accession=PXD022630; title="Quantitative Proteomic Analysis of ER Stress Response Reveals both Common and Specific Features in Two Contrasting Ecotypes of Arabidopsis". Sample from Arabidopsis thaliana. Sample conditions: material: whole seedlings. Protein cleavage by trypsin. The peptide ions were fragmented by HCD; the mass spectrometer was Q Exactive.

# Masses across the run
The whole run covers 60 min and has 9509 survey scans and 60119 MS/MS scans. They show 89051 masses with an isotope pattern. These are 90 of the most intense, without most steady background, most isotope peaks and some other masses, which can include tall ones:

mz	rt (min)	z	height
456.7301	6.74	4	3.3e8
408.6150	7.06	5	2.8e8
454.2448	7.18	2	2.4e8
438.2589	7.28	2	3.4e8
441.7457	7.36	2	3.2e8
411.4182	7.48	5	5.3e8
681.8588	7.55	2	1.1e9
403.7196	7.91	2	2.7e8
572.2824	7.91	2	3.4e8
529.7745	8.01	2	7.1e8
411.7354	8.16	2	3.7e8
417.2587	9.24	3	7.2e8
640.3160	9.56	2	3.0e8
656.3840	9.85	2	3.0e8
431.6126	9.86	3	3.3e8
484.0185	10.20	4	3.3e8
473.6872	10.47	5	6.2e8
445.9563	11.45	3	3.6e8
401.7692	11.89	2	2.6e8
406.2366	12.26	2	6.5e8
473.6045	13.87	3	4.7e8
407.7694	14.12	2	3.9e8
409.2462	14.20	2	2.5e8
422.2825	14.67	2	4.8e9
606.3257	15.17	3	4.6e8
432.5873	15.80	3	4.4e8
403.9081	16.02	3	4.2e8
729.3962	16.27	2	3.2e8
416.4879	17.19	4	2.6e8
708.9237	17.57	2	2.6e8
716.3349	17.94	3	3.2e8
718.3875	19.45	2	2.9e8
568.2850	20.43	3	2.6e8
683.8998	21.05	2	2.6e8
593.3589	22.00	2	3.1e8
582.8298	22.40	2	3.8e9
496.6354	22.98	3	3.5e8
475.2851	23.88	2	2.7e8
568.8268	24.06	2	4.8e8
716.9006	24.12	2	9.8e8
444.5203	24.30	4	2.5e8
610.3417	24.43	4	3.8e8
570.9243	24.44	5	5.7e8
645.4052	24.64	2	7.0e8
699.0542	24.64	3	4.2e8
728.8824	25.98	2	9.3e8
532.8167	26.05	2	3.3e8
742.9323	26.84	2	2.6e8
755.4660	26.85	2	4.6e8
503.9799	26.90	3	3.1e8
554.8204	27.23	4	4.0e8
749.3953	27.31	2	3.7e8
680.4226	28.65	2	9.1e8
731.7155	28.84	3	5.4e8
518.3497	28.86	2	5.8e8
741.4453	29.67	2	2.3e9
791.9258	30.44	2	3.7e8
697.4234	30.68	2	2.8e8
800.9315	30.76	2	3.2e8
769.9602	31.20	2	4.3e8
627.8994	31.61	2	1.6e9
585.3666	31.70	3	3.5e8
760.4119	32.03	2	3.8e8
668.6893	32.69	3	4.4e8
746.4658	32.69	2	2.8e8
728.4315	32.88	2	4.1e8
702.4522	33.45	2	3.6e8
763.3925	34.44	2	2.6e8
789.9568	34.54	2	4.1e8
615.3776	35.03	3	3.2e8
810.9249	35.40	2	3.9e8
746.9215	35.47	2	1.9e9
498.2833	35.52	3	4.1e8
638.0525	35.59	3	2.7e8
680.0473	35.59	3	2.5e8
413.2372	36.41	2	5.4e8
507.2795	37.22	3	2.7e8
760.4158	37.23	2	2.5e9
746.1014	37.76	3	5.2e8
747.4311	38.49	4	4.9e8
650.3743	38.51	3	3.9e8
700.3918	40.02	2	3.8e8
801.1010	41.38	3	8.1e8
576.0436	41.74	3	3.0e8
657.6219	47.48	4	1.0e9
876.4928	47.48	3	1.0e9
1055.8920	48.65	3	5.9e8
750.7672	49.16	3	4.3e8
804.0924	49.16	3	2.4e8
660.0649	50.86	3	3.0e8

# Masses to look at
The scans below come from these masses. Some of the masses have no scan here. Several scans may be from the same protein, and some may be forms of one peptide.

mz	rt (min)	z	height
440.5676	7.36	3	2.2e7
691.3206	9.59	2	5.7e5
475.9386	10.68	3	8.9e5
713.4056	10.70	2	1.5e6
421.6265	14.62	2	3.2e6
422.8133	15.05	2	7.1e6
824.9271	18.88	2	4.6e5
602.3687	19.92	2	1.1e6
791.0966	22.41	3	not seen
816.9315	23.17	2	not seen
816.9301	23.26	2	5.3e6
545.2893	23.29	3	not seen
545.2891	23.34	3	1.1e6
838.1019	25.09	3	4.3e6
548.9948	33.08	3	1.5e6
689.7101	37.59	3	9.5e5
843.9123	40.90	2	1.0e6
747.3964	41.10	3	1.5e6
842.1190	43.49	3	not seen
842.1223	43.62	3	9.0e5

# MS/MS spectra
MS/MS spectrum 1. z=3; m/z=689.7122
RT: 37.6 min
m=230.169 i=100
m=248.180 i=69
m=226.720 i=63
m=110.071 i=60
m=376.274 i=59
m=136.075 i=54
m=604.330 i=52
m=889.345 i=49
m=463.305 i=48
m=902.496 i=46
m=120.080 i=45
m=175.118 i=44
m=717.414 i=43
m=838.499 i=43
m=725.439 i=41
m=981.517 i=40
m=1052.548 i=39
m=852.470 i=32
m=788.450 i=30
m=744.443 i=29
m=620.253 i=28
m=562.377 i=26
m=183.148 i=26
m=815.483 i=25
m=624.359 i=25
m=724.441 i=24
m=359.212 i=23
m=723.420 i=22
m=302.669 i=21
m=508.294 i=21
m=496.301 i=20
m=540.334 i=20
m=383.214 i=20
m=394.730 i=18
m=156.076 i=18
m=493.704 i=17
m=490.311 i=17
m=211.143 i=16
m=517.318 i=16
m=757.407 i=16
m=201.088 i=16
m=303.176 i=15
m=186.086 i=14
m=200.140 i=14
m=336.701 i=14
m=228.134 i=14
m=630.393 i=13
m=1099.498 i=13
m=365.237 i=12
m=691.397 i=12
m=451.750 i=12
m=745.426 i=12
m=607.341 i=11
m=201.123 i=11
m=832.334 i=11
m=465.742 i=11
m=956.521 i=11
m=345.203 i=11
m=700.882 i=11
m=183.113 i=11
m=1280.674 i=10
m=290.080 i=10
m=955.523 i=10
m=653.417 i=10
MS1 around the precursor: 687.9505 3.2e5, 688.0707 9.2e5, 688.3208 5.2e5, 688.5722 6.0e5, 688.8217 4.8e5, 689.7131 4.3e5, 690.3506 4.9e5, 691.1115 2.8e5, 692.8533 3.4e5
Rank 1: (+229.16)-M(+15.99)LNLANLAEEVQIAHR [99%]
Marked peaks:
m=230.169 i=100 [intact tag]
m=248.180 i=69 [none]
m=226.720 i=63 [none]
m=110.071 i=60 [Imm-H]
m=376.274 i=59 [none]
m=136.075 i=54 [none]
m=604.330 i=52 [b3]
m=889.345 i=49 [none]
m=463.305 i=48 [none]
m=902.496 i=46 [b6]
m=120.080 i=45 [none]
m=175.118 i=44 [y1]
m=717.414 i=43 [b4]
m=838.499 i=43 [b6-CH4SO]
m=725.439 i=41 [none]
m=981.517 i=40 [y8]
m=1052.548 i=39 [y9]
m=852.470 i=32 [y7]
m=788.450 i=30 [b5]
m=744.443 i=29 [none]
m=620.253 i=28 [none]
m=562.377 i=26 [none]
m=183.148 i=26 [none]
m=815.483 i=25 [none]
m=624.359 i=25 [y5]
m=724.441 i=24 [none]
m=359.212 i=23 [none]
m=723.420 i=22 [y6]
m=302.669 i=21 [none]
m=508.294 i=21 [none]
m=496.301 i=20 [y4]
m=540.334 i=20 [b3-CH4SO]
m=383.214 i=20 [y3]
m=394.730 i=18 [none]
m=156.076 i=18 [none]
m=493.704 i=17 [none]
m=490.311 i=17 [none]
m=211.143 i=16 [none]
m=517.318 i=16 [none]
m=757.407 i=16 [none]
m=201.088 i=16 [none]
m=303.176 i=15 [none]
m=186.086 i=14 [none]
m=200.140 i=14 [none]
m=336.701 i=14 [none]
m=228.134 i=14 [none]
m=630.393 i=13 [none]
m=1099.498 i=13 [none]
m=365.237 i=12 [none]
m=691.397 i=12 [none]
m=451.750 i=12 [none]
m=745.426 i=12 [none]
m=607.341 i=11 [y5-NH3]
m=201.123 i=11 [none]
m=832.334 i=11 [none]
m=465.742 i=11 [none]
m=956.521 i=11 [none]
m=345.203 i=11 [none]
m=700.882 i=11 [none]
m=183.113 i=11 [none]
m=1280.674 i=10 [none]
m=290.080 i=10 [none]
m=955.523 i=10 [none]
m=653.417 i=10 [b4-CH4SO]

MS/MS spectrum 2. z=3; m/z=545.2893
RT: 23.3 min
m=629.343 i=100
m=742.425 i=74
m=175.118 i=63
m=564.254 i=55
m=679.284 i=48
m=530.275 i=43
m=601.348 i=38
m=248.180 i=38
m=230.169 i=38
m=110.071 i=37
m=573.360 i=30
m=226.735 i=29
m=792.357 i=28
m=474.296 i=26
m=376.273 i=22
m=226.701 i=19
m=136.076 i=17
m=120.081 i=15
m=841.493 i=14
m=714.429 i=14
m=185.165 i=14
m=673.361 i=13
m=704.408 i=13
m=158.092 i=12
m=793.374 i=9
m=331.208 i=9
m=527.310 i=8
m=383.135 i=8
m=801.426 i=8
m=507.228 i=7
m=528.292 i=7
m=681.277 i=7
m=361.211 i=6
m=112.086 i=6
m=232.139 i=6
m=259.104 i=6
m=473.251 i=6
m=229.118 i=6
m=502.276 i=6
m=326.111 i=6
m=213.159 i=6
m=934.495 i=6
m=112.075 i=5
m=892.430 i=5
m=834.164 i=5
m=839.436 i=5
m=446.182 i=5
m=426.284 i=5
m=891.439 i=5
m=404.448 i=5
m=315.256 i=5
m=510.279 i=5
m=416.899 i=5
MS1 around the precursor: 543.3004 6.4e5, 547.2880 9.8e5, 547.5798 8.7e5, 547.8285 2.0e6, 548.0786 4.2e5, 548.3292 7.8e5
Rank 1: (+229.16)-GEGGVLVIDGGGSMR with an M+1 precursor [99%]
Marked peaks:
m=629.343 i=100 [b5]
m=742.425 i=74 [b6]
m=175.118 i=63 [y1]
m=564.254 i=55 [y6]
m=679.284 i=48 [y7]
m=530.275 i=43 [b4]
m=601.348 i=38 [a5]
m=248.180 i=38 [none]
m=230.169 i=38 [intact tag]
m=110.071 i=37 [none]
m=573.360 i=30 [none]
m=226.735 i=29 [none]
m=792.357 i=28 [y8]
m=474.296 i=26 [none]
m=376.273 i=22 [none]
m=226.701 i=19 [none]
m=136.076 i=17 [none]
m=120.081 i=15 [none]
m=841.493 i=14 [b7]
m=714.429 i=14 [a6]
m=185.165 i=14 [int. VL-CO]
m=673.361 i=13 [none]
m=704.408 i=13 [none]
m=158.092 i=12 [y1-NH3]
m=793.374 i=9 [none]
m=331.208 i=9 [none]
m=527.310 i=8 [none]
m=383.135 i=8 [none]
m=801.426 i=8 [none]
m=507.228 i=7 [y5]
m=528.292 i=7 [none]
m=681.277 i=7 [none]
m=361.211 i=6 [none]
m=112.086 i=6 [Imm-R-NH3]
m=232.139 i=6 [none]
m=259.104 i=6 [int. GGGS]
m=473.251 i=6 [b3]
m=229.118 i=6 [int. ID]
m=502.276 i=6 [a4]
m=326.111 i=6 [none]
m=213.159 i=6 [int. VL]
m=934.495 i=6 [none]
m=112.075 i=5 [none]
m=892.430 i=5 [y9 isotope]
m=834.164 i=5 [none]
m=839.436 i=5 [none]
m=446.182 i=5 [none]
m=426.284 i=5 [none]
m=891.439 i=5 [y9]
m=404.448 i=5 [none]
m=315.256 i=5 [none]
m=510.279 i=5 [none]
m=416.899 i=5 [none]

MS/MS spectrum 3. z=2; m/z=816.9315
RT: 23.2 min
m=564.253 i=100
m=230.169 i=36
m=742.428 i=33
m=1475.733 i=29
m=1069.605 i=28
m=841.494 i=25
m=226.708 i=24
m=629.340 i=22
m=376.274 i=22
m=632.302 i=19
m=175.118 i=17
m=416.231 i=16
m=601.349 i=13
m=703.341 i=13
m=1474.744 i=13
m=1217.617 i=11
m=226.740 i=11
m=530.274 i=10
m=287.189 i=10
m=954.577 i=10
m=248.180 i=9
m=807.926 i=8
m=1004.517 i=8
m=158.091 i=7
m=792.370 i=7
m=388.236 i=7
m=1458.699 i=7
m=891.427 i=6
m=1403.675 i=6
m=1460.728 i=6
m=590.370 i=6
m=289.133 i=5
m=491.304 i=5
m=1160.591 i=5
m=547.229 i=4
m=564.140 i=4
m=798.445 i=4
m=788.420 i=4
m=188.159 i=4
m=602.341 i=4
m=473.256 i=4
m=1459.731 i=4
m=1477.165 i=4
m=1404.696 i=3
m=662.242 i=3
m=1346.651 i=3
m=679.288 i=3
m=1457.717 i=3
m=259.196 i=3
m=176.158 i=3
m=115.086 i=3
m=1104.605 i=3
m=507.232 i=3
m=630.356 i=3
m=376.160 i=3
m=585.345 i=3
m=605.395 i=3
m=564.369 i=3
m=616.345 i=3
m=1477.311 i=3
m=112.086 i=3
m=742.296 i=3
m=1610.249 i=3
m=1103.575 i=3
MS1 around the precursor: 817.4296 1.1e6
Rank 1: (+229.16)-GEGGVLVIDGGGSMR [99%]
Marked peaks:
m=564.253 i=100 [y6]
m=230.169 i=36 [intact tag]
m=742.428 i=33 [b6]
m=1475.733 i=29 [none]
m=1069.605 i=28 [b9]
m=841.494 i=25 [b7]
m=226.708 i=24 [none]
m=629.340 i=22 [b5]
m=376.274 i=22 [none]
m=632.302 i=19 [none]
m=175.118 i=17 [y1]
m=416.231 i=16 [b2]
m=601.349 i=13 [a5]
m=703.341 i=13 [none]
m=1474.744 i=13 [none]
m=1217.617 i=11 [y13]
m=226.740 i=11 [none]
m=530.274 i=10 [b4]
m=287.189 i=10 [b1]
m=954.577 i=10 [b8]
m=248.180 i=9 [none]
m=807.926 i=8 [prec-H2O(2+)]
m=1004.517 i=8 [y10]
m=158.091 i=7 [y1-NH3]
m=792.370 i=7 [y8]
m=388.236 i=7 [a2]
m=1458.699 i=7 [none]
m=891.427 i=6 [y9]
m=1403.675 i=6 [none]
m=1460.728 i=6 [none]
m=590.370 i=6 [none]
m=289.133 i=5 [y2-NH3]
m=491.304 i=5 [none]
m=1160.591 i=5 [y12]
m=547.229 i=4 [y6-NH3]
m=564.140 i=4 [none]
m=798.445 i=4 [none]
m=788.420 i=4 [none]
m=188.159 i=4 [none]
m=602.341 i=4 [none]
m=473.256 i=4 [b3]
m=1459.731 i=4 [none]
m=1477.165 i=4 [none]
m=1404.696 i=3 [none]
m=662.242 i=3 [y7-NH3]
m=1346.651 i=3 [y14]
m=679.288 i=3 [y7]
m=1457.717 i=3 [none]
m=259.196 i=3 [a1]
m=176.158 i=3 [none]
m=115.086 i=3 [none]
m=1104.605 i=3 [none]
m=507.232 i=3 [y5]
m=630.356 i=3 [none]
m=376.160 i=3 [y3-NH3]
m=585.345 i=3 [none]
m=605.395 i=3 [none]
m=564.369 i=3 [none]
m=616.345 i=3 [none]
m=1477.311 i=3 [none]
m=112.086 i=3 [Imm-R-NH3]
m=742.296 i=3 [none]
m=1610.249 i=3 [none]
m=1103.575 i=3 [y11]

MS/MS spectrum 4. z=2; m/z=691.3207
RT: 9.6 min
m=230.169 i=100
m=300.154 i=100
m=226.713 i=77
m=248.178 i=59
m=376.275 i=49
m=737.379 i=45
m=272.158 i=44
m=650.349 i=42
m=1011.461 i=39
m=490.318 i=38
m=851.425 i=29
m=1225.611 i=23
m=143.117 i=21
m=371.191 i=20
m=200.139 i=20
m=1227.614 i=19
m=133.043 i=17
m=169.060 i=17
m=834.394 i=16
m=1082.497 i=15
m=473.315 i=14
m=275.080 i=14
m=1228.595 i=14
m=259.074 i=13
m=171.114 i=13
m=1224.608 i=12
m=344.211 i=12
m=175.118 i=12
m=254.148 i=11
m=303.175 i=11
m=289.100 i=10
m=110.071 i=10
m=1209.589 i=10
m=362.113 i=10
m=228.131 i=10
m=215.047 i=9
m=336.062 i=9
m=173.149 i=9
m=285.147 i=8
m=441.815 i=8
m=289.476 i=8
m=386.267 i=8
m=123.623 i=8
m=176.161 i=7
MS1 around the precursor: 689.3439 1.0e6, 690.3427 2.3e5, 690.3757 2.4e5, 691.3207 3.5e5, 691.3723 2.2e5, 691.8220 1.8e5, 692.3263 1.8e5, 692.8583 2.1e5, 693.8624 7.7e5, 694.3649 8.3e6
Rank 1: (+42.01)-SGLAC(+57.02)NSC(+57.02)NK(+229.16) [99%]
Marked peaks:
m=230.169 i=100 [intact tag]
m=300.154 i=100 [b3]
m=226.713 i=77 [none]
m=248.178 i=59 [none]
m=376.275 i=49 [y1]
m=737.379 i=45 [y4]
m=272.158 i=44 [a3]
m=650.349 i=42 [y3]
m=1011.461 i=39 [y6]
m=490.318 i=38 [y2]
m=851.425 i=29 [y5]
m=1225.611 i=23 [none]
m=143.117 i=21 [int. GL-CO]
m=371.191 i=20 [b4]
m=200.139 i=20 [none]
m=1227.614 i=19 [none]
m=133.043 i=17 [Imm-C(cam)]
m=169.060 i=17 [b2-H2O]
m=834.394 i=16 [y5-NH3]
m=1082.497 i=15 [y7]
m=473.315 i=14 [none]
m=275.080 i=14 [int. C(+57.02)N]
m=1228.595 i=14 [none]
m=259.074 i=13 [none]
m=171.114 i=13 [int. GL]
m=1224.608 i=12 [none]
m=344.211 i=12 [none]
m=175.118 i=12 [none]
m=254.148 i=11 [none]
m=303.175 i=11 [none]
m=289.100 i=10 [none]
m=110.071 i=10 [none]
m=1209.589 i=10 [none]
m=362.113 i=10 [int. C(+57.02)NS]
m=228.131 i=10 [none]
m=215.047 i=9 [none]
m=336.062 i=9 [none]
m=173.149 i=9 [none]
m=285.147 i=8 [none]
m=441.815 i=8 [none]
m=289.476 i=8 [none]
m=386.267 i=8 [none]
m=123.623 i=8 [none]
m=176.161 i=7 [none]

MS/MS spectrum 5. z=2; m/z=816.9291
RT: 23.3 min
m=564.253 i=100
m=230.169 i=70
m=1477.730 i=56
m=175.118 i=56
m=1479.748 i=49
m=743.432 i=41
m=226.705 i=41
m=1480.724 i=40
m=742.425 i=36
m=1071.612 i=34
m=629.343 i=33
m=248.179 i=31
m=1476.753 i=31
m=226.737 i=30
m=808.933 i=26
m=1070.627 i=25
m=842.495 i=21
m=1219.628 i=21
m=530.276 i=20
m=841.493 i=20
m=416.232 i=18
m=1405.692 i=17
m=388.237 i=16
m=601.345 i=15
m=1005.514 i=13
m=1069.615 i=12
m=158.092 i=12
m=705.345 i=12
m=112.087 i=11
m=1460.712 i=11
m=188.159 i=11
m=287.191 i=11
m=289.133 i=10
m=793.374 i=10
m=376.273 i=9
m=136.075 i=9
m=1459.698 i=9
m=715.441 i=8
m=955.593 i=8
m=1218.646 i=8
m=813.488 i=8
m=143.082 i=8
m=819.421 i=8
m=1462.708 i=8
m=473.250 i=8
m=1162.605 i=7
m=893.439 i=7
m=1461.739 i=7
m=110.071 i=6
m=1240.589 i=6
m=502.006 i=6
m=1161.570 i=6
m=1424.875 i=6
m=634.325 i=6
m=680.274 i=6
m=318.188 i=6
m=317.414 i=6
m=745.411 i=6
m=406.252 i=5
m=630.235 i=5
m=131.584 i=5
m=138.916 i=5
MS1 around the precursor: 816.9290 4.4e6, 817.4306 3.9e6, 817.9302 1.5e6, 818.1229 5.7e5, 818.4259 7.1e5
The same precursor as scan 3 and at about the same time. The peaks in common include scan 3's b2, b3, b4, b5, b6, b7, y1 and y6.
Rank 1: (+229.16)-GEGGVLVIDGGGSMR [99%]
Marked peaks:
m=564.253 i=100 [y6]
m=230.169 i=70 [intact tag]
m=1477.730 i=56 [none]
m=175.118 i=56 [y1]
m=1479.748 i=49 [none]
m=743.432 i=41 [none]
m=226.705 i=41 [none]
m=1480.724 i=40 [none]
m=742.425 i=36 [b6]
m=1071.612 i=34 [none]
m=629.343 i=33 [b5]
m=248.179 i=31 [none]
m=1476.753 i=31 [none]
m=226.737 i=30 [none]
m=808.933 i=26 [none]
m=1070.627 i=25 [none]
m=842.495 i=21 [b7 isotope]
m=1219.628 i=21 [none]
m=530.276 i=20 [b4]
m=841.493 i=20 [b7]
m=416.232 i=18 [b2]
m=1405.692 i=17 [none]
m=388.237 i=16 [a2]
m=601.345 i=15 [a5]
m=1005.514 i=13 [none]
m=1069.615 i=12 [none]
m=158.092 i=12 [y1-NH3]
m=705.345 i=12 [none]
m=112.087 i=11 [Imm-R-NH3]
m=1460.712 i=11 [none]
m=188.159 i=11 [none]
m=287.191 i=11 [b1]
m=289.133 i=10 [y2-NH3]
m=793.374 i=10 [none]
m=376.273 i=9 [none]
m=136.075 i=9 [none]
m=1459.698 i=9 [none]
m=715.441 i=8 [none]
m=955.593 i=8 [none]
m=1218.646 i=8 [none]
m=813.488 i=8 [a7]
m=143.082 i=8 [none]
m=819.421 i=8 [none]
m=1462.708 i=8 [none]
m=473.250 i=8 [b3]
m=1162.605 i=7 [none]
m=893.439 i=7 [none]
m=1461.739 i=7 [none]
m=110.071 i=6 [none]
m=1240.589 i=6 [none]
m=502.006 i=6 [none]
m=1161.570 i=6 [none]
m=1424.875 i=6 [none]
m=634.325 i=6 [none]
m=680.274 i=6 [none]
m=318.188 i=6 [none]
m=317.414 i=6 [none]
m=745.411 i=6 [none]
m=406.252 i=5 [none]
m=630.235 i=5 [none]
m=131.584 i=5 [none]
m=138.916 i=5 [none]

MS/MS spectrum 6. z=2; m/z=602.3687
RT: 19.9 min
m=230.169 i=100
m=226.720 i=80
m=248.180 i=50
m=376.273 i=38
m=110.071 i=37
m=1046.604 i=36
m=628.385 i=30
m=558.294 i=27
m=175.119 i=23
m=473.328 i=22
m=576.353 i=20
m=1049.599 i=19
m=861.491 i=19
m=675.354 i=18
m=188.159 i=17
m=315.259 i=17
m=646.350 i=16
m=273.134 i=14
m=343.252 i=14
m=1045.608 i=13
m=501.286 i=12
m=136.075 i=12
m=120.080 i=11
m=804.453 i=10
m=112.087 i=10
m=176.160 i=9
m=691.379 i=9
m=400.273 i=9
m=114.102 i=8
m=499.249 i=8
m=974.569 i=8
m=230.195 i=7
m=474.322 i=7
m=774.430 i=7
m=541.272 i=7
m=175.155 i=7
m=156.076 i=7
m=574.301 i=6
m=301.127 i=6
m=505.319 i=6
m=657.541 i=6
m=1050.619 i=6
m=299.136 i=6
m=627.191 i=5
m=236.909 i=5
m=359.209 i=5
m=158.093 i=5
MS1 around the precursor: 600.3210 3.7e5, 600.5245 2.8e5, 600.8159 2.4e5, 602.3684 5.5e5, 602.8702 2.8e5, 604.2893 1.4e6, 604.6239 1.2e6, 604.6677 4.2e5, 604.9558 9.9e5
Rank 1: (+229.16)-LGLDAEK(+229.16) [99%]
Marked peaks:
m=230.169 i=100 [intact tag]
m=226.720 i=80 [none]
m=248.180 i=50 [none]
m=376.273 i=38 [y1]
m=110.071 i=37 [none]
m=1046.604 i=36 [none]
m=628.385 i=30 [b4]
m=558.294 i=27 [none]
m=175.119 i=23 [none]
m=473.328 i=22 [none]
m=576.353 i=20 [y3]
m=1049.599 i=19 [none]
m=861.491 i=19 [y6]
m=675.354 i=18 [none]
m=188.159 i=17 [none]
m=315.259 i=17 [a1]
m=646.350 i=16 [none]
m=273.134 i=14 [none]
m=343.252 i=14 [b1]
m=1045.608 i=13 [none]
m=501.286 i=12 [none]
m=136.075 i=12 [none]
m=120.080 i=11 [none]
m=804.453 i=10 [y5]
m=112.087 i=10 [none]
m=176.160 i=9 [none]
m=691.379 i=9 [y4]
m=400.273 i=9 [b2]
m=114.102 i=8 [none]
m=499.249 i=8 [none]
m=974.569 i=8 [none]
m=230.195 i=7 [none]
m=474.322 i=7 [none]
m=774.430 i=7 [none]
m=541.272 i=7 [none]
m=175.155 i=7 [none]
m=156.076 i=7 [none]
m=574.301 i=6 [none]
m=301.127 i=6 [none]
m=505.319 i=6 [y2]
m=657.541 i=6 [none]
m=1050.619 i=6 [none]
m=299.136 i=6 [none]
m=627.191 i=5 [none]
m=236.909 i=5 [none]
m=359.209 i=5 [none]
m=158.093 i=5 [none]

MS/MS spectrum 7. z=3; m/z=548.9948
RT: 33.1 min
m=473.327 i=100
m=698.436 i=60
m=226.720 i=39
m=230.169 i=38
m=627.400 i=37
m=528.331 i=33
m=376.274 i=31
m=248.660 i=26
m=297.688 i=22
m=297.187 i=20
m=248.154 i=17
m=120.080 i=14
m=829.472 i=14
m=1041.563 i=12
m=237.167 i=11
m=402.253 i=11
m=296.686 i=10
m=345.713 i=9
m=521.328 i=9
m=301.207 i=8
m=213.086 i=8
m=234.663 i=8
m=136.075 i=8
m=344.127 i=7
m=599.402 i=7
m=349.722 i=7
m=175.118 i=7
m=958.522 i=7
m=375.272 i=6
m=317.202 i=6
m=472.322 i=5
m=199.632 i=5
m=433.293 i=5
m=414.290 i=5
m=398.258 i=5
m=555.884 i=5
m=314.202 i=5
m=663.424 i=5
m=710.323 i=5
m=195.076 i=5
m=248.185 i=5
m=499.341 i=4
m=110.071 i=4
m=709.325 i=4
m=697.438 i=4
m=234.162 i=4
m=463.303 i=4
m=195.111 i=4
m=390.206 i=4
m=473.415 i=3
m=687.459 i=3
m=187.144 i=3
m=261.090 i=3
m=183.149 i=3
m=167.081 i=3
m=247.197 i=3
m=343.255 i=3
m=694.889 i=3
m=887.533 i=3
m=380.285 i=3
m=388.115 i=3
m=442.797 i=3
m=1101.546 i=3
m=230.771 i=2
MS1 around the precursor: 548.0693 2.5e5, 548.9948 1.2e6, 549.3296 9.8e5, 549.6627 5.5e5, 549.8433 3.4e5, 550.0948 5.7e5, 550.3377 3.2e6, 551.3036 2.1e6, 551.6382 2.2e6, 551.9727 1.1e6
Rank 1: (+229.16)-ALNVAMETIPK(+229.16) [99%]
Marked peaks:
m=473.327 i=100 [y2]
m=698.436 i=60 [b5]
m=226.720 i=39 [none]
m=230.169 i=38 [intact tag]
m=627.400 i=37 [b4]
m=528.331 i=33 [b3]
m=376.274 i=31 [y1]
m=248.660 i=26 [none]
m=297.688 i=22 [none]
m=297.187 i=20 [none]
m=248.154 i=17 [none]
m=120.080 i=14 [none]
m=829.472 i=14 [b6]
m=1041.563 i=12 [b8-H2O]
m=237.167 i=11 [y2(2+)]
m=402.253 i=11 [none]
m=296.686 i=10 [none]
m=345.713 i=9 [none]
m=521.328 i=9 [none]
m=301.207 i=8 [b1]
m=213.086 i=8 [none]
m=234.663 i=8 [none]
m=136.075 i=8 [none]
m=344.127 i=7 [none]
m=599.402 i=7 [a4]
m=349.722 i=7 [none]
m=175.118 i=7 [none]
m=958.522 i=7 [b7]
m=375.272 i=6 [none]
m=317.202 i=6 [none]
m=472.322 i=5 [none]
m=199.632 i=5 [none]
m=433.293 i=5 [none]
m=414.290 i=5 [b2]
m=398.258 i=5 [none]
m=555.884 i=5 [none]
m=314.202 i=5 [none]
m=663.424 i=5 [none]
m=710.323 i=5 [none]
m=195.076 i=5 [none]
m=248.185 i=5 [none]
m=499.341 i=4 [none]
m=110.071 i=4 [none]
m=709.325 i=4 [none]
m=697.438 i=4 [none]
m=234.162 i=4 [none]
m=463.303 i=4 [none]
m=195.111 i=4 [none]
m=390.206 i=4 [none]
m=473.415 i=3 [none]
m=687.459 i=3 [y4]
m=187.144 i=3 [none]
m=261.090 i=3 [int. ME]
m=183.149 i=3 [none]
m=167.081 i=3 [none]
m=247.197 i=3 [none]
m=343.255 i=3 [none]
m=694.889 i=3 [none]
m=887.533 i=3 [none]
m=380.285 i=3 [none]
m=388.115 i=3 [none]
m=442.797 i=3 [none]
m=1101.546 i=3 [none]
m=230.771 i=2 [none]

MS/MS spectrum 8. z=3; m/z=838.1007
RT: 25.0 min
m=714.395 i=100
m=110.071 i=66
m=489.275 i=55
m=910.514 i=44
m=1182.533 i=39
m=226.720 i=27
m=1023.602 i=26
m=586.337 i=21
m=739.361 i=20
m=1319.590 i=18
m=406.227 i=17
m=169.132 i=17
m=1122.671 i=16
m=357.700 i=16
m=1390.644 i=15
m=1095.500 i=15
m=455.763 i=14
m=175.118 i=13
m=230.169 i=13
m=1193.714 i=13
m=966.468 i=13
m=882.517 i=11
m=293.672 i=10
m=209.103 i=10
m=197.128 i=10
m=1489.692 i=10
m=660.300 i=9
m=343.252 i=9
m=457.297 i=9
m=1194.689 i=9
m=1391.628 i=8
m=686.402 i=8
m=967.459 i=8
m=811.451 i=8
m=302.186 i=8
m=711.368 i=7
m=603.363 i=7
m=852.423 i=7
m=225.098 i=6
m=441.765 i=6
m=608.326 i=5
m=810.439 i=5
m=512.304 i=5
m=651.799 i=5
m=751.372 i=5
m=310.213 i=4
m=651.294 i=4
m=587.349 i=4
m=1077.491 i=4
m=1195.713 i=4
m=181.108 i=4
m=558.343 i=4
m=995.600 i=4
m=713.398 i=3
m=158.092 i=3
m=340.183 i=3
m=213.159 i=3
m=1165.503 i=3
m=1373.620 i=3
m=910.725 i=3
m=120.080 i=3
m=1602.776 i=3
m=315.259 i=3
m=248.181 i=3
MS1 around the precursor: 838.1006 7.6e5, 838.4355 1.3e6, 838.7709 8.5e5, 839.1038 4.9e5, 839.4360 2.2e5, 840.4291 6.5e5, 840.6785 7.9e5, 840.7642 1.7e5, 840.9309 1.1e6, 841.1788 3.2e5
Rank 1: (+229.16)-LNEQPVIVAHSENTFDGSGIR [99%]
Marked peaks:
m=714.395 i=100 [b4]
m=110.071 i=66 [Imm-H]
m=489.275 i=55 [y5]
m=910.514 i=44 [b6]
m=1182.533 i=39 [y11]
m=226.720 i=27 [none]
m=1023.602 i=26 [b7]
m=586.337 i=21 [b3]
m=739.361 i=20 [none]
m=1319.590 i=18 [y12]
m=406.227 i=17 [none]
m=169.132 i=17 [int. PV-CO]
m=1122.671 i=16 [b8]
m=357.700 i=16 [none]
m=1390.644 i=15 [y13]
m=1095.500 i=15 [y10]
m=455.763 i=14 [none]
m=175.118 i=13 [y1]
m=230.169 i=13 [intact tag]
m=1193.714 i=13 [b9]
m=966.468 i=13 [y9]
m=882.517 i=11 [a6]
m=293.672 i=10 [none]
m=209.103 i=10 [int. AH]
m=197.128 i=10 [int. PV]
m=1489.692 i=10 [y14]
m=660.300 i=9 [y12(2+)]
m=343.252 i=9 [b1]
m=457.297 i=9 [b2]
m=1194.689 i=9 [none]
m=1391.628 i=8 [y13 isotope]
m=686.402 i=8 [a4]
m=967.459 i=8 [y9 isotope]
m=811.451 i=8 [b5]
m=302.186 i=8 [none]
m=711.368 i=7 [none]
m=603.363 i=7 [none]
m=852.423 i=7 [y8]
m=225.098 i=6 [int. HS]
m=441.765 i=6 [none]
m=608.326 i=5 [none]
m=810.439 i=5 [none]
m=512.304 i=5 [none]
m=651.799 i=5 [y12-H2O(2+) isotope]
m=751.372 i=5 [y7]
m=310.213 i=4 [int. PVI]
m=651.294 i=4 [y12-H2O(2+)]
m=587.349 i=4 [b3 isotope]
m=1077.491 i=4 [y10-H2O]
m=1195.713 i=4 [none]
m=181.108 i=4 [int. AH-CO]
m=558.343 i=4 [a3]
m=995.600 i=4 [a7]
m=713.398 i=3 [none]
m=158.092 i=3 [y1-NH3]
m=340.183 i=3 [none]
m=213.159 i=3 [int. VI]
m=1165.503 i=3 [y11-NH3]
m=1373.620 i=3 [y13-NH3]
m=910.725 i=3 [none]
m=120.080 i=3 [Imm-F]
m=1602.776 i=3 [y15]
m=315.259 i=3 [a1]
m=248.181 i=3 [none]

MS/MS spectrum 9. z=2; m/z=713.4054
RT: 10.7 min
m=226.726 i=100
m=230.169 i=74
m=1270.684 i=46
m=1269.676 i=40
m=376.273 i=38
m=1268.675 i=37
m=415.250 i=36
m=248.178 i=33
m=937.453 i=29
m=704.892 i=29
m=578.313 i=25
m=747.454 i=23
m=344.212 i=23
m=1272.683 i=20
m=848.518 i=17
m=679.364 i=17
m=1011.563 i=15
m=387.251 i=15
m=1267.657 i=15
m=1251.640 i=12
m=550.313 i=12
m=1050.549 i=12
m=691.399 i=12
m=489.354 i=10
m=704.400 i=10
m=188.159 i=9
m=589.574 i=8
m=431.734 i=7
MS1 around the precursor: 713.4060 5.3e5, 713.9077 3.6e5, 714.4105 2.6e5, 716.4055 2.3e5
Rank 1: (+229.16)-NAYTGSNIK(+229.16) [99%]
Marked peaks:
m=226.726 i=100 [none]
m=230.169 i=74 [intact tag]
m=1270.684 i=46 [none]
m=1269.676 i=40 [none]
m=376.273 i=38 [y1]
m=1268.675 i=37 [none]
m=415.250 i=36 [b2]
m=248.178 i=33 [none]
m=937.453 i=29 [b7]
m=704.892 i=29 [prec-NH3(2+)]
m=578.313 i=25 [b3]
m=747.454 i=23 [y5]
m=344.212 i=23 [b1]
m=1272.683 i=20 [none]
m=848.518 i=17 [none]
m=679.364 i=17 [b4]
m=1011.563 i=15 [y7]
m=387.251 i=15 [a2]
m=1267.657 i=15 [none]
m=1251.640 i=12 [none]
m=550.313 i=12 [a3]
m=1050.549 i=12 [b8]
m=691.399 i=12 [none]
m=489.354 i=10 [y2]
m=704.400 i=10 [prec-H2O(2+)]
m=188.159 i=9 [none]
m=589.574 i=8 [none]
m=431.734 i=7 [none]

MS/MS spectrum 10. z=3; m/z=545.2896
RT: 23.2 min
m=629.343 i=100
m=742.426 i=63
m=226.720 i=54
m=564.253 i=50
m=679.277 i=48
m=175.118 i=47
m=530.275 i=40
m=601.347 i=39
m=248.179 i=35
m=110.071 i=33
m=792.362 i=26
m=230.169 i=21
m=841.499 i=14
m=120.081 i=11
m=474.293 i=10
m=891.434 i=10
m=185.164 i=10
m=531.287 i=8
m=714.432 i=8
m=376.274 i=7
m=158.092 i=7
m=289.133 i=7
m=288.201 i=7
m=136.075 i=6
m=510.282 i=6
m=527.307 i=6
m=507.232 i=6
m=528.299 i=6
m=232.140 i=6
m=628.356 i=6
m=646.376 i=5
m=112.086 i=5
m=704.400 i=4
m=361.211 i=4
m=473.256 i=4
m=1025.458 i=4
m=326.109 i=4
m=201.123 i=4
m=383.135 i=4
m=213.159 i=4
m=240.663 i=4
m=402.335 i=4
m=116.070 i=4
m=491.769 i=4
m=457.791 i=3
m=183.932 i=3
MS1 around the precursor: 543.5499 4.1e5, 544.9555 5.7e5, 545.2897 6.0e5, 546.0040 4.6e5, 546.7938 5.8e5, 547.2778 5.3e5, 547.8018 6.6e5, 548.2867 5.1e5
Rank 1: (+229.16)-GEGGVLVIDGGGSMR with an M+1 precursor [99%]
Marked peaks:
m=629.343 i=100 [b5]
m=742.426 i=63 [b6]
m=226.720 i=54 [none]
m=564.253 i=50 [y6]
m=679.277 i=48 [y7]
m=175.118 i=47 [y1]
m=530.275 i=40 [b4]
m=601.347 i=39 [a5]
m=248.179 i=35 [none]
m=110.071 i=33 [none]
m=792.362 i=26 [y8]
m=230.169 i=21 [intact tag]
m=841.499 i=14 [b7]
m=120.081 i=11 [none]
m=474.293 i=10 [none]
m=891.434 i=10 [y9]
m=185.164 i=10 [int. VL-CO]
m=531.287 i=8 [b4 isotope]
m=714.432 i=8 [a6]
m=376.274 i=7 [none]
m=158.092 i=7 [y1-NH3]
m=289.133 i=7 [y2-NH3]
m=288.201 i=7 [none]
m=136.075 i=6 [none]
m=510.282 i=6 [none]
m=527.307 i=6 [none]
m=507.232 i=6 [y5]
m=528.299 i=6 [none]
m=232.140 i=6 [none]
m=628.356 i=6 [none]
m=646.376 i=5 [none]
m=112.086 i=5 [Imm-R-NH3]
m=704.400 i=4 [none]
m=361.211 i=4 [none]
m=473.256 i=4 [b3]
m=1025.458 i=4 [none]
m=326.109 i=4 [none]
m=201.123 i=4 [none]
m=383.135 i=4 [none]
m=213.159 i=4 [int. VL]
m=240.663 i=4 [none]
m=402.335 i=4 [none]
m=116.070 i=4 [none]
m=491.769 i=4 [none]
m=457.791 i=3 [none]
m=183.932 i=3 [none]

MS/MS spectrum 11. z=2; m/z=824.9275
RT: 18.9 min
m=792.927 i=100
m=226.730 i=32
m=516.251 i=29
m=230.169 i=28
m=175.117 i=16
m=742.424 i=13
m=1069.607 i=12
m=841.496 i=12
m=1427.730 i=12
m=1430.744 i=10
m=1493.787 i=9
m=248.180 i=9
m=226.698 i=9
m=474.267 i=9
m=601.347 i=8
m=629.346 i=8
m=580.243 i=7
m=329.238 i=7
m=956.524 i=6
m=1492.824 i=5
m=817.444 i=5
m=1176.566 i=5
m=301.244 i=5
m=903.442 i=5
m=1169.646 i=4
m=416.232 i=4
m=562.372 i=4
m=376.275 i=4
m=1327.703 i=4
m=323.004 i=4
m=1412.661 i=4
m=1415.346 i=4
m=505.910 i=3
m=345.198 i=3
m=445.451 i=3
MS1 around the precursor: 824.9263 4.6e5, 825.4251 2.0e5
Compared with scan 3, the neutral mass is about 15.99 Da heavier. Recurring here: that scan's b2, b5, b6, b7, b9 and y1. Shifted by that mass: that scan's y6 to 580.243.
Rank 1: (+229.16)-GEGGVLVIDGGGSM(+15.99)R [99%]
Marked peaks:
m=792.927 i=100 [prec-CH4SO(2+)]
m=226.730 i=32 [none]
m=516.251 i=29 [y6-CH4SO]
m=230.169 i=28 [intact tag]
m=175.117 i=16 [y1]
m=742.424 i=13 [b6]
m=1069.607 i=12 [b9]
m=841.496 i=12 [b7]
m=1427.730 i=12 [none]
m=1430.744 i=10 [none]
m=1493.787 i=9 [none]
m=248.180 i=9 [none]
m=226.698 i=9 [none]
m=474.267 i=9 [none]
m=601.347 i=8 [a5]
m=629.346 i=8 [b5]
m=580.243 i=7 [y6]
m=329.238 i=7 [none]
m=956.524 i=6 [none]
m=1492.824 i=5 [none]
m=817.444 i=5 [none]
m=1176.566 i=5 [none]
m=301.244 i=5 [none]
m=903.442 i=5 [none]
m=1169.646 i=4 [none]
m=416.232 i=4 [b2]
m=562.372 i=4 [none]
m=376.275 i=4 [none]
m=1327.703 i=4 [b13]
m=323.004 i=4 [none]
m=1412.661 i=4 [none]
m=1415.346 i=4 [none]
m=505.910 i=3 [none]
m=345.198 i=3 [none]
m=445.451 i=3 [none]

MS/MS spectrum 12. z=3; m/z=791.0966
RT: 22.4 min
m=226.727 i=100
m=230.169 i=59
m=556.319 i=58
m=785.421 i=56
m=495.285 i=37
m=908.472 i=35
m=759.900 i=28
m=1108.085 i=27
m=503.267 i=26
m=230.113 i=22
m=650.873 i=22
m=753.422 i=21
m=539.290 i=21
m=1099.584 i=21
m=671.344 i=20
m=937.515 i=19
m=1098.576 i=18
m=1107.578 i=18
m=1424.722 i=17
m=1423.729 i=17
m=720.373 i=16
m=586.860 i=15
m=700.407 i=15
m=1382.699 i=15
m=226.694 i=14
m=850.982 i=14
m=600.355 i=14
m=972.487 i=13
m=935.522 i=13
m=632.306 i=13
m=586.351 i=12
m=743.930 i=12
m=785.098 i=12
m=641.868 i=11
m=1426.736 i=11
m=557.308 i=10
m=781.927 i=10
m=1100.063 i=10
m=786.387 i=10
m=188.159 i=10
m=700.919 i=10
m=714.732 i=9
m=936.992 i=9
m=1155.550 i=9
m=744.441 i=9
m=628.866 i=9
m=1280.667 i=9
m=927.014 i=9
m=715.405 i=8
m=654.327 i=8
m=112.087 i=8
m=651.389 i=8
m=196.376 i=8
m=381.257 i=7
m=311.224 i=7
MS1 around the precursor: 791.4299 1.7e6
Rank 1: (+229.16)-TGDEK(+229.16)PITVSVDDGIRPN [99%]
Marked peaks:
m=226.727 i=100 [none]
m=230.169 i=59 [intact tag]
m=556.319 i=58 [y5]
m=785.421 i=56 [prec-NH3(3+)]
m=495.285 i=37 [b5(2+)]
m=908.472 i=35 [b13(2+)]
m=759.900 i=28 [none]
m=1108.085 i=27 [none]
m=503.267 i=26 [b3]
m=230.113 i=22 [y2]
m=650.873 i=22 [b8(2+)]
m=753.422 i=21 [none]
m=539.290 i=21 [y5-NH3]
m=1099.584 i=21 [none]
m=671.344 i=20 [y6]
m=937.515 i=19 [none]
m=1098.576 i=18 [none]
m=1107.578 i=18 [none]
m=1424.722 i=17 [none]
m=1423.729 i=17 [none]
m=720.373 i=16 [none]
m=586.860 i=15 [none]
m=700.407 i=15 [b9(2+)]
m=1382.699 i=15 [y13]
m=226.694 i=14 [none]
m=850.982 i=14 [b12(2+)]
m=600.355 i=14 [b7(2+)]
m=972.487 i=13 [y9]
m=935.522 i=13 [none]
m=632.306 i=13 [b4]
m=586.351 i=12 [none]
m=743.930 i=12 [b10(2+)]
m=785.098 i=12 [prec-H2O(3+)]
m=641.868 i=11 [b8-H2O(2+)]
m=1426.736 i=11 [none]
m=557.308 i=10 [none]
m=781.927 i=10 [none]
m=1100.063 i=10 [none]
m=786.387 i=10 [y7]
m=188.159 i=10 [none]
m=700.919 i=10 [b9(2+) isotope]
m=714.732 i=9 [none]
m=936.992 i=9 [b14(2+)]
m=1155.550 i=9 [y11-NH3]
m=744.441 i=9 [b10(2+) isotope]
m=628.866 i=9 [none]
m=1280.667 i=9 [none]
m=927.014 i=9 [none]
m=715.405 i=8 [none]
m=654.327 i=8 [y6-NH3]
m=112.087 i=8 [Imm-R-NH3]
m=651.389 i=8 [none]
m=196.376 i=8 [none]
m=381.257 i=7 [none]
m=311.224 i=7 [none]

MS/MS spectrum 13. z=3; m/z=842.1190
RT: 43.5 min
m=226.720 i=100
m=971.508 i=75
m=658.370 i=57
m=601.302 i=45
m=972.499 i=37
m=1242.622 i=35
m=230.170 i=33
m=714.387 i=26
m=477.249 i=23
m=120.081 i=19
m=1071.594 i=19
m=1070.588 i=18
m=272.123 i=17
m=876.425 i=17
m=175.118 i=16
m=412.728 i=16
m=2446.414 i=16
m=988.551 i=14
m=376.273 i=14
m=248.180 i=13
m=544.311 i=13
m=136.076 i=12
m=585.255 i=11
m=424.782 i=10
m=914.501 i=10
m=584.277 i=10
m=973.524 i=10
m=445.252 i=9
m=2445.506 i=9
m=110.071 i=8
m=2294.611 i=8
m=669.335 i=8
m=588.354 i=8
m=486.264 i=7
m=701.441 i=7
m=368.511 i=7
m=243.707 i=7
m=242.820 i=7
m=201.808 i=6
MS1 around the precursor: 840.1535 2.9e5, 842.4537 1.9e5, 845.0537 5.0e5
Rank 1: (+229.16)-TNVNPSEVGDIVVGTVLGPGSQR [99%]
Marked peaks:
m=226.720 i=100 [none]
m=971.508 i=75 [b7]
m=658.370 i=57 [b4]
m=601.302 i=45 [y6]
m=972.499 i=37 [b7 isotope]
m=1242.622 i=35 [b10]
m=230.170 i=33 [intact tag]
m=714.387 i=26 [y7]
m=477.249 i=23 [none]
m=120.081 i=19 [none]
m=1071.594 i=19 [none]
m=1070.588 i=18 [none]
m=272.123 i=17 [int. VGD]
m=876.425 i=17 [none]
m=175.118 i=16 [y1]
m=412.728 i=16 [none]
m=2446.414 i=16 [none]
m=988.551 i=14 [none]
m=376.273 i=14 [none]
m=248.180 i=13 [none]
m=544.311 i=13 [none]
m=136.076 i=12 [none]
m=585.255 i=11 [int. PSEVGD]
m=424.782 i=10 [none]
m=914.501 i=10 [y9]
m=584.277 i=10 [y6-NH3]
m=973.524 i=10 [none]
m=445.252 i=9 [b2]
m=2445.506 i=9 [none]
m=110.071 i=8 [none]
m=2294.611 i=8 [none]
m=669.335 i=8 [none]
m=588.354 i=8 [none]
m=486.264 i=7 [y10(2+)]
m=701.441 i=7 [none]
m=368.511 i=7 [none]
m=243.707 i=7 [none]
m=242.820 i=7 [none]
m=201.808 i=6 [none]

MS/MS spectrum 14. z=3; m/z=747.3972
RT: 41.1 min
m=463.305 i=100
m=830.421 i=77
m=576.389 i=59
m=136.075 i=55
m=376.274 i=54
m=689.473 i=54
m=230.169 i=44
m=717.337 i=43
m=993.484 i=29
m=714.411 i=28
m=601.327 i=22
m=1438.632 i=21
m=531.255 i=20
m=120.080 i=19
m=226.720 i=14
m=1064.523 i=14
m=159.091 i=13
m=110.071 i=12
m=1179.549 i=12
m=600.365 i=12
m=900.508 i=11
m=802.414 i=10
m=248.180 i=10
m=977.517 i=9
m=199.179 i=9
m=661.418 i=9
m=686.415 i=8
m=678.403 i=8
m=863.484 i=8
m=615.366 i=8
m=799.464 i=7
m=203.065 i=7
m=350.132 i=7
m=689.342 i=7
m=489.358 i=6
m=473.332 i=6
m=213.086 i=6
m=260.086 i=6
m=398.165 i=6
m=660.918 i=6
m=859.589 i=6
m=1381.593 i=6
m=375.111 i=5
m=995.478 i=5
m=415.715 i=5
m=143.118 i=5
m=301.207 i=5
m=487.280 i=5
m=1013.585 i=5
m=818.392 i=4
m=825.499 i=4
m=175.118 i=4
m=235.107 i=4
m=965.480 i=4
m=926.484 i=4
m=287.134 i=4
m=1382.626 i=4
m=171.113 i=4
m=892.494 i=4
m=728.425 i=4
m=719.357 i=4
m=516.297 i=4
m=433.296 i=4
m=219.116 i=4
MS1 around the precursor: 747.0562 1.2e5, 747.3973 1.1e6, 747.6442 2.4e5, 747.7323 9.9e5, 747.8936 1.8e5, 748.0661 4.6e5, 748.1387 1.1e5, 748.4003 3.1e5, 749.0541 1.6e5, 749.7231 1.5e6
Rank 1: (+229.16)-DGEWLYADSDGILISK(+229.16) [99%]
Marked peaks:
m=463.305 i=100 [y2]
m=830.421 i=77 [b5]
m=576.389 i=59 [y3]
m=136.075 i=55 [Imm-Y]
m=376.274 i=54 [y1]
m=689.473 i=54 [y4]
m=230.169 i=44 [intact tag]
m=717.337 i=43 [b4]
m=993.484 i=29 [b6]
m=714.411 i=28 [none]
m=601.327 i=22 [none]
m=1438.632 i=21 [b11]
m=531.255 i=20 [b3]
m=120.080 i=19 [none]
m=226.720 i=14 [none]
m=1064.523 i=14 [b7]
m=159.091 i=13 [Imm-W]
m=110.071 i=12 [none]
m=1179.549 i=12 [b8]
m=600.365 i=12 [none]
m=900.508 i=11 [none]
m=802.414 i=10 [none]
m=248.180 i=10 [none]
m=977.517 i=9 [none]
m=199.179 i=9 [none]
m=661.418 i=9 [none]
m=686.415 i=8 [none]
m=678.403 i=8 [none]
m=863.484 i=8 [none]
m=615.366 i=8 [none]
m=799.464 i=7 [none]
m=203.065 i=7 [int. DS]
m=350.132 i=7 [int. YAD]
m=689.342 i=7 [a4]
m=489.358 i=6 [none]
m=473.332 i=6 [none]
m=213.086 i=6 [none]
m=260.086 i=6 [int. SDG]
m=398.165 i=6 [none]
m=660.918 i=6 [none]
m=859.589 i=6 [none]
m=1381.593 i=6 [b10]
m=375.111 i=5 [int. DSDG]
m=995.478 i=5 [none]
m=415.715 i=5 [none]
m=143.118 i=5 [int. GI-CO]
m=301.207 i=5 [none]
m=487.280 i=5 [none]
m=1013.585 i=5 [none]
m=818.392 i=4 [none]
m=825.499 i=4 [none]
m=175.118 i=4 [none]
m=235.107 i=4 [int. YA]
m=965.480 i=4 [a6]
m=926.484 i=4 [none]
m=287.134 i=4 [none]
m=1382.626 i=4 [none]
m=171.113 i=4 [int. GI]
m=892.494 i=4 [none]
m=728.425 i=4 [none]
m=719.357 i=4 [none]
m=516.297 i=4 [none]
m=433.296 i=4 [none]
m=219.116 i=4 [none]

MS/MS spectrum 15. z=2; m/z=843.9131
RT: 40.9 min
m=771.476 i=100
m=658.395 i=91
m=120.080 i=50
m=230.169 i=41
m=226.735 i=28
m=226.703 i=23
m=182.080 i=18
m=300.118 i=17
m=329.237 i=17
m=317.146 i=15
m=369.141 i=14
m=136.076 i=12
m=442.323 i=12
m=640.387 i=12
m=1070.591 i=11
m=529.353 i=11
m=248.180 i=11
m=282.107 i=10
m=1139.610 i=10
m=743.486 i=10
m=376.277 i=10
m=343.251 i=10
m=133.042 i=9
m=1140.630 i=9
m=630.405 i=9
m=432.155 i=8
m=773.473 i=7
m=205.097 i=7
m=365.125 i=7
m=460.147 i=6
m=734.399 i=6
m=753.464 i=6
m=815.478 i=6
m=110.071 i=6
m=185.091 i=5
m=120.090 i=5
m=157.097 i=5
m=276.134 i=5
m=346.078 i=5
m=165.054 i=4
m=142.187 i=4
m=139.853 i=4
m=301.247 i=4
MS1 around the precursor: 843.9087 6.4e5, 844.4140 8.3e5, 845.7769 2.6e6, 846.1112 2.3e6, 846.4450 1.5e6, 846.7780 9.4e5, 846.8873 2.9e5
Rank 1: (+229.16)-VISELPSDC(+57.02)FGAY [99%]
Marked peaks:
m=771.476 i=100 [b5]
m=658.395 i=91 [b4]
m=120.080 i=50 [Imm-F]
m=230.169 i=41 [intact tag]
m=226.735 i=28 [none]
m=226.703 i=23 [none]
m=182.080 i=18 [y1]
m=300.118 i=17 [int. PSD]
m=329.237 i=17 [b1]
m=317.146 i=15 [none]
m=369.141 i=14 [none]
m=136.076 i=12 [Imm-Y]
m=442.323 i=12 [b2]
m=640.387 i=12 [b4-H2O]
m=1070.591 i=11 [b8]
m=529.353 i=11 [b3]
m=248.180 i=11 [none]
m=282.107 i=10 [int. PSD-H2O]
m=1139.610 i=10 [none]
m=743.486 i=10 [a5]
m=376.277 i=10 [none]
m=343.251 i=10 [none]
m=133.042 i=9 [Imm-C(cam)]
m=1140.630 i=9 [none]
m=630.405 i=9 [a4]
m=432.155 i=8 [none]
m=773.473 i=7 [none]
m=205.097 i=7 [int. FG]
m=365.125 i=7 [int. C(+57.02)FG]
m=460.147 i=6 [int. PSDC(+57.02)]
m=734.399 i=6 [none]
m=753.464 i=6 [b5-H2O]
m=815.478 i=6 [none]
m=110.071 i=6 [none]
m=185.091 i=5 [int. PS]
m=120.090 i=5 [none]
m=157.097 i=5 [int. PS-CO]
m=276.134 i=5 [int. FGA]
m=346.078 i=5 [none]
m=165.054 i=4 [none]
m=142.187 i=4 [none]
m=139.853 i=4 [none]
m=301.247 i=4 [a1]

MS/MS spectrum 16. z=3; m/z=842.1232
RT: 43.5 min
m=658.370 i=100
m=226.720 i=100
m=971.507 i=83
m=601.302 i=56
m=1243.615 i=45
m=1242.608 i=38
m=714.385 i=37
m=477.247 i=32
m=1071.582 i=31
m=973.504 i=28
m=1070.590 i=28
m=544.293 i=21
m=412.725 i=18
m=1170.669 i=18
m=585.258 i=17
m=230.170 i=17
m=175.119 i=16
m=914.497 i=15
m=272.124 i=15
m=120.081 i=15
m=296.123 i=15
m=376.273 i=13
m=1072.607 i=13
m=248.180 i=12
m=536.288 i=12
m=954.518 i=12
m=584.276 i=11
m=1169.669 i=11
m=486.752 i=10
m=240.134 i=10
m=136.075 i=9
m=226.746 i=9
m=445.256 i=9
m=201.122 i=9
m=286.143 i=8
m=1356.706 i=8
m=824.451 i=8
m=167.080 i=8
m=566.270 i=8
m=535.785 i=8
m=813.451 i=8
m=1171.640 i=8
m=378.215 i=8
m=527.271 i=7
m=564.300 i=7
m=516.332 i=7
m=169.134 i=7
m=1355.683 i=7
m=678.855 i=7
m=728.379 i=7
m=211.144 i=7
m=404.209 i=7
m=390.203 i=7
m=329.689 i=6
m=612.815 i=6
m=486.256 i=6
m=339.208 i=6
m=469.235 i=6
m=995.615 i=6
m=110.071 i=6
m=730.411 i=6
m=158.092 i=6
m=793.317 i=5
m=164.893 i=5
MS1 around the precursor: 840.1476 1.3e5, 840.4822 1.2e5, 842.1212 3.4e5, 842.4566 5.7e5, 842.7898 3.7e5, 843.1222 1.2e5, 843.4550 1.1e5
The same precursor as scan 13 and at about the same time. Shared peaks include that scan's b4, b7, b10, y1, y6, y7, y9 and y10(2+).
Rank 1: (+229.16)-TNVNPSEVGDIVVGTVLGPGSQR [99%]
Marked peaks:
m=658.370 i=100 [b4]
m=226.720 i=100 [none]
m=971.507 i=83 [b7]
m=601.302 i=56 [y6]
m=1243.615 i=45 [b10 isotope]
m=1242.608 i=38 [b10]
m=714.385 i=37 [y7]
m=477.247 i=32 [y10-H2O(2+)]
m=1071.582 i=31 [b8 isotope]
m=973.504 i=28 [none]
m=1070.590 i=28 [b8]
m=544.293 i=21 [y5]
m=412.725 i=18 [none]
m=1170.669 i=18 [none]
m=585.258 i=17 [none]
m=230.170 i=17 [intact tag]
m=175.119 i=16 [y1]
m=914.497 i=15 [y9]
m=272.124 i=15 [int. VGD]
m=120.081 i=15 [none]
m=296.123 i=15 [none]
m=376.273 i=13 [none]
m=1072.607 i=13 [none]
m=248.180 i=12 [none]
m=536.288 i=12 [none]
m=954.518 i=12 [y10-NH3]
m=584.276 i=11 [y6-NH3]
m=1169.669 i=11 [y12]
m=486.752 i=10 [none]
m=240.134 i=10 [none]
m=136.075 i=9 [none]
m=226.746 i=9 [none]
m=445.256 i=9 [b2]
m=201.122 i=9 [int. TV]
m=286.143 i=8 [y2-NH3]
m=1356.706 i=8 [b11 isotope]
m=824.451 i=8 [b6-H2O]
m=167.080 i=8 [none]
m=566.270 i=8 [none]
m=535.785 i=8 [y11(2+)]
m=813.451 i=8 [y8]
m=1171.640 i=8 [none]
m=378.215 i=8 [none]
m=527.271 i=7 [y5-NH3]
m=564.300 i=7 [none]
m=516.332 i=7 [a3]
m=169.134 i=7 [none]
m=1355.683 i=7 [b11]
m=678.855 i=7 [none]
m=728.379 i=7 [none]
m=211.144 i=7 [none]
m=404.209 i=7 [none]
m=390.203 i=7 [y3]
m=329.689 i=6 [none]
m=612.815 i=6 [none]
m=486.256 i=6 [y10(2+)]
m=339.208 i=6 [none]
m=469.235 i=6 [none]
m=995.615 i=6 [none]
m=110.071 i=6 [none]
m=730.411 i=6 [none]
m=158.092 i=6 [y1-NH3]
m=793.317 i=5 [none]
m=164.893 i=5 [none]

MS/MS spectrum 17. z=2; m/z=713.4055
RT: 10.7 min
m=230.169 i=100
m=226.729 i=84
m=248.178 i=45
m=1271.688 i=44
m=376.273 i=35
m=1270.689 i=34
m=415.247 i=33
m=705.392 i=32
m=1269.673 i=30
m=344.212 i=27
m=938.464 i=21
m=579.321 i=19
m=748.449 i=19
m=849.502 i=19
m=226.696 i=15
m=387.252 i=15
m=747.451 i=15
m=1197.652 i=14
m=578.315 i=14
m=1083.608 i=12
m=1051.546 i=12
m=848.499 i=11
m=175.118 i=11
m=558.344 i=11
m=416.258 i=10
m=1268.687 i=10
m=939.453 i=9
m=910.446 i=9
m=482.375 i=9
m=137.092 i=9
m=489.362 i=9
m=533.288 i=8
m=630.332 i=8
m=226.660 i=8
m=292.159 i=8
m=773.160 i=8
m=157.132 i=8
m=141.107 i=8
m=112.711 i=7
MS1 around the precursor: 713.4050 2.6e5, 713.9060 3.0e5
The same precursor as scan 9 and at about the same time. Recurring here: scan 9's b1, b2, b3, y1, y2 and y5.
Rank 1: (+229.16)-NAYTGSNIK(+229.16) [99%]
Marked peaks:
m=230.169 i=100 [intact tag]
m=226.729 i=84 [none]
m=248.178 i=45 [none]
m=1271.688 i=44 [none]
m=376.273 i=35 [y1]
m=1270.689 i=34 [none]
m=415.247 i=33 [b2]
m=705.392 i=32 [none]
m=1269.673 i=30 [none]
m=344.212 i=27 [b1]
m=938.464 i=21 [none]
m=579.321 i=19 [none]
m=748.449 i=19 [none]
m=849.502 i=19 [none]
m=226.696 i=15 [none]
m=387.252 i=15 [a2]
m=747.451 i=15 [y5]
m=1197.652 i=14 [none]
m=578.315 i=14 [b3]
m=1083.608 i=12 [none]
m=1051.546 i=12 [none]
m=848.499 i=11 [y6]
m=175.118 i=11 [none]
m=558.344 i=11 [none]
m=416.258 i=10 [b2 isotope]
m=1268.687 i=10 [none]
m=939.453 i=9 [none]
m=910.446 i=9 [none]
m=482.375 i=9 [none]
m=137.092 i=9 [none]
m=489.362 i=9 [y2]
m=533.288 i=8 [y8-NH3(2+)]
m=630.332 i=8 [none]
m=226.660 i=8 [none]
m=292.159 i=8 [none]
m=773.160 i=8 [none]
m=157.132 i=8 [none]
m=141.107 i=8 [none]
m=112.711 i=7 [none]

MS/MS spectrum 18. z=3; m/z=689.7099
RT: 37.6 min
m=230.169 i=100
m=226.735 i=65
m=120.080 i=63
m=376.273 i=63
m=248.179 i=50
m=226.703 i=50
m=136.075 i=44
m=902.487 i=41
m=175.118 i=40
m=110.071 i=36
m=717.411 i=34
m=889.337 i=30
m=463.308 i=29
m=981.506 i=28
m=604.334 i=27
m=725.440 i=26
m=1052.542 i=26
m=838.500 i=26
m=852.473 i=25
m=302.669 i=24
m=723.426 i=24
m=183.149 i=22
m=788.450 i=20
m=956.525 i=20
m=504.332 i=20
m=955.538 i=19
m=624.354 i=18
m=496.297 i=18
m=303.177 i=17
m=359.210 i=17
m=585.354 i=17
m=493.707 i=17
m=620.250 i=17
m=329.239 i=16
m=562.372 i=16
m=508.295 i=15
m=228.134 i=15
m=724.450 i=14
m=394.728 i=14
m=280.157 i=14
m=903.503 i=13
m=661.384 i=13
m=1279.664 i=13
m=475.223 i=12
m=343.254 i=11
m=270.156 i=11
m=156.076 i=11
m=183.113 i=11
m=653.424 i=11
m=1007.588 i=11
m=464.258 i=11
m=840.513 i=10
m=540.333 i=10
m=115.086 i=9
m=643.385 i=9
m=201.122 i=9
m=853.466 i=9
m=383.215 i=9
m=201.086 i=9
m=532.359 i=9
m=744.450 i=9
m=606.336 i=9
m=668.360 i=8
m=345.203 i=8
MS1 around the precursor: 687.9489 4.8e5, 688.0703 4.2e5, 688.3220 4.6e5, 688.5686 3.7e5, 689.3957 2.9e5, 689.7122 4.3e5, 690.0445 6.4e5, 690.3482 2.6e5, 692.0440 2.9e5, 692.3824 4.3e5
The same precursor as scan 1 and at about the same time. Shared peaks include that scan's y1, y3, y4, y5, y6, y7, y8 and y9.
Rank 1: (+229.16)-M(+15.99)LNLANLAEEVQIAHR [99%]
Marked peaks:
m=230.169 i=100 [intact tag]
m=226.735 i=65 [none]
m=120.080 i=63 [none]
m=376.273 i=63 [none]
m=248.179 i=50 [none]
m=226.703 i=50 [none]
m=136.075 i=44 [none]
m=902.487 i=41 [b6]
m=175.118 i=40 [y1]
m=110.071 i=36 [Imm-H]
m=717.411 i=34 [b4]
m=889.337 i=30 [none]
m=463.308 i=29 [none]
m=981.506 i=28 [y8]
m=604.334 i=27 [b3]
m=725.440 i=26 [none]
m=1052.542 i=26 [y9]
m=838.500 i=26 [b6-CH4SO]
m=852.473 i=25 [y7]
m=302.669 i=24 [none]
m=723.426 i=24 [y6]
m=183.149 i=22 [none]
m=788.450 i=20 [b5]
m=956.525 i=20 [none]
m=504.332 i=20 [none]
m=955.538 i=19 [none]
m=624.354 i=18 [y5]
m=496.297 i=18 [y4]
m=303.177 i=17 [none]
m=359.210 i=17 [none]
m=585.354 i=17 [none]
m=493.707 i=17 [none]
m=620.250 i=17 [none]
m=329.239 i=16 [none]
m=562.372 i=16 [none]
m=508.295 i=15 [none]
m=228.134 i=15 [none]
m=724.450 i=14 [b5-CH4SO]
m=394.728 i=14 [none]
m=280.157 i=14 [none]
m=903.503 i=13 [b6 isotope]
m=661.384 i=13 [none]
m=1279.664 i=13 [y11]
m=475.223 i=12 [none]
m=343.254 i=11 [none]
m=270.156 i=11 [none]
m=156.076 i=11 [none]
m=183.113 i=11 [none]
m=653.424 i=11 [b4-CH4SO]
m=1007.588 i=11 [none]
m=464.258 i=11 [none]
m=840.513 i=10 [none]
m=540.333 i=10 [b3-CH4SO]
m=115.086 i=9 [none]
m=643.385 i=9 [none]
m=201.122 i=9 [none]
m=853.466 i=9 [y7 isotope]
m=383.215 i=9 [y3]
m=201.086 i=9 [none]
m=532.359 i=9 [none]
m=744.450 i=9 [none]
m=606.336 i=9 [none]
m=668.360 i=8 [none]
m=345.203 i=8 [none]

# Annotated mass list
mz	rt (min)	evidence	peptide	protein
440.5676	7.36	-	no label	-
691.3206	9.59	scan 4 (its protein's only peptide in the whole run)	(+42.01)-SGLAC(+57.02)NSC(+57.02)NK(+229.16)	REIL2 (rests on one peptide)
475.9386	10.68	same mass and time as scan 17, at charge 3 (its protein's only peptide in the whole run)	(+229.16)-NAYTGSNIK(+229.16)	CEP2 (rests on one peptide)
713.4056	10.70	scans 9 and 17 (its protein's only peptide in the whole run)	(+229.16)-NAYTGSNIK(+229.16)	CEP2 (rests on one peptide)
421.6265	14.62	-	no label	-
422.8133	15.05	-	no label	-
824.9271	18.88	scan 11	(+229.16)-GEGGVLVIDGGGSM(+15.99)R	At5g56260
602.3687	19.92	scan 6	(+229.16)-LGLDAEK(+229.16)	KAT1
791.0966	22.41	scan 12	(+229.16)-TGDEK(+229.16)PITVSVDDGIRPN	KAT1
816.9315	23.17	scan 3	(+229.16)-GEGGVLVIDGGGSMR	At5g56260
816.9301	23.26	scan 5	(+229.16)-GEGGVLVIDGGGSMR	At5g56260
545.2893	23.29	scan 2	(+229.16)-GEGGVLVIDGGGSMR with an M+1 precursor	At5g56260
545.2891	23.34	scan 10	(+229.16)-GEGGVLVIDGGGSMR with an M+1 precursor	At5g56260
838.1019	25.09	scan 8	(+229.16)-LNEQPVIVAHSENTFDGSGIR	EF-hand domain-containing protein (A0A178V2T0)
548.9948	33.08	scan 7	(+229.16)-ALNVAMETIPK(+229.16)	EF-hand domain-containing protein (A0A178V2T0)
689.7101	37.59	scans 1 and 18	(+229.16)-M(+15.99)LNLANLAEEVQIAHR	PPC3
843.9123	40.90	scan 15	(+229.16)-VISELPSDC(+57.02)FGAY	PPC3
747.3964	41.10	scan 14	(+229.16)-DGEWLYADSDGILISK(+229.16)	At5g56260
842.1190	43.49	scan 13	(+229.16)-TNVNPSEVGDIVVGTVLGPGSQR	KAT1
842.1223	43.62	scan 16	(+229.16)-TNVNPSEVGDIVVGTVLGPGSQR	KAT1

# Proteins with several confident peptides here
- Scans 1, 15 and 18: 2 peptides of Phosphoenolpyruvate carboxylase 3 (PPC3, Q84VW9). These scans cover residues 101-116 and 517-529 of its 968 residues.
- Scans 2, 3, 5, 10, 11 and 14: 2 peptides of Putative 4-hydroxy-4-methyl-2-oxoglutarate aldolase 3 (At5g56260, Q9FH13). These scans cover residues 62-76 and 146-161 of its 166 residues.
- Scans 6, 12, 13 and 16: 3 peptides of 3-ketoacyl-CoA thiolase 1, peroxisomal (KAT1, Q8LF48). These scans cover residues 82-104, 242-259 and 367-373 of its 443 residues.
- Scans 7 and 8: 2 peptides of EF-hand domain-containing protein (AXX17_At4g44130, A0A178V2T0). These scans cover residues 226-246 and 258-268 of its 375 residues.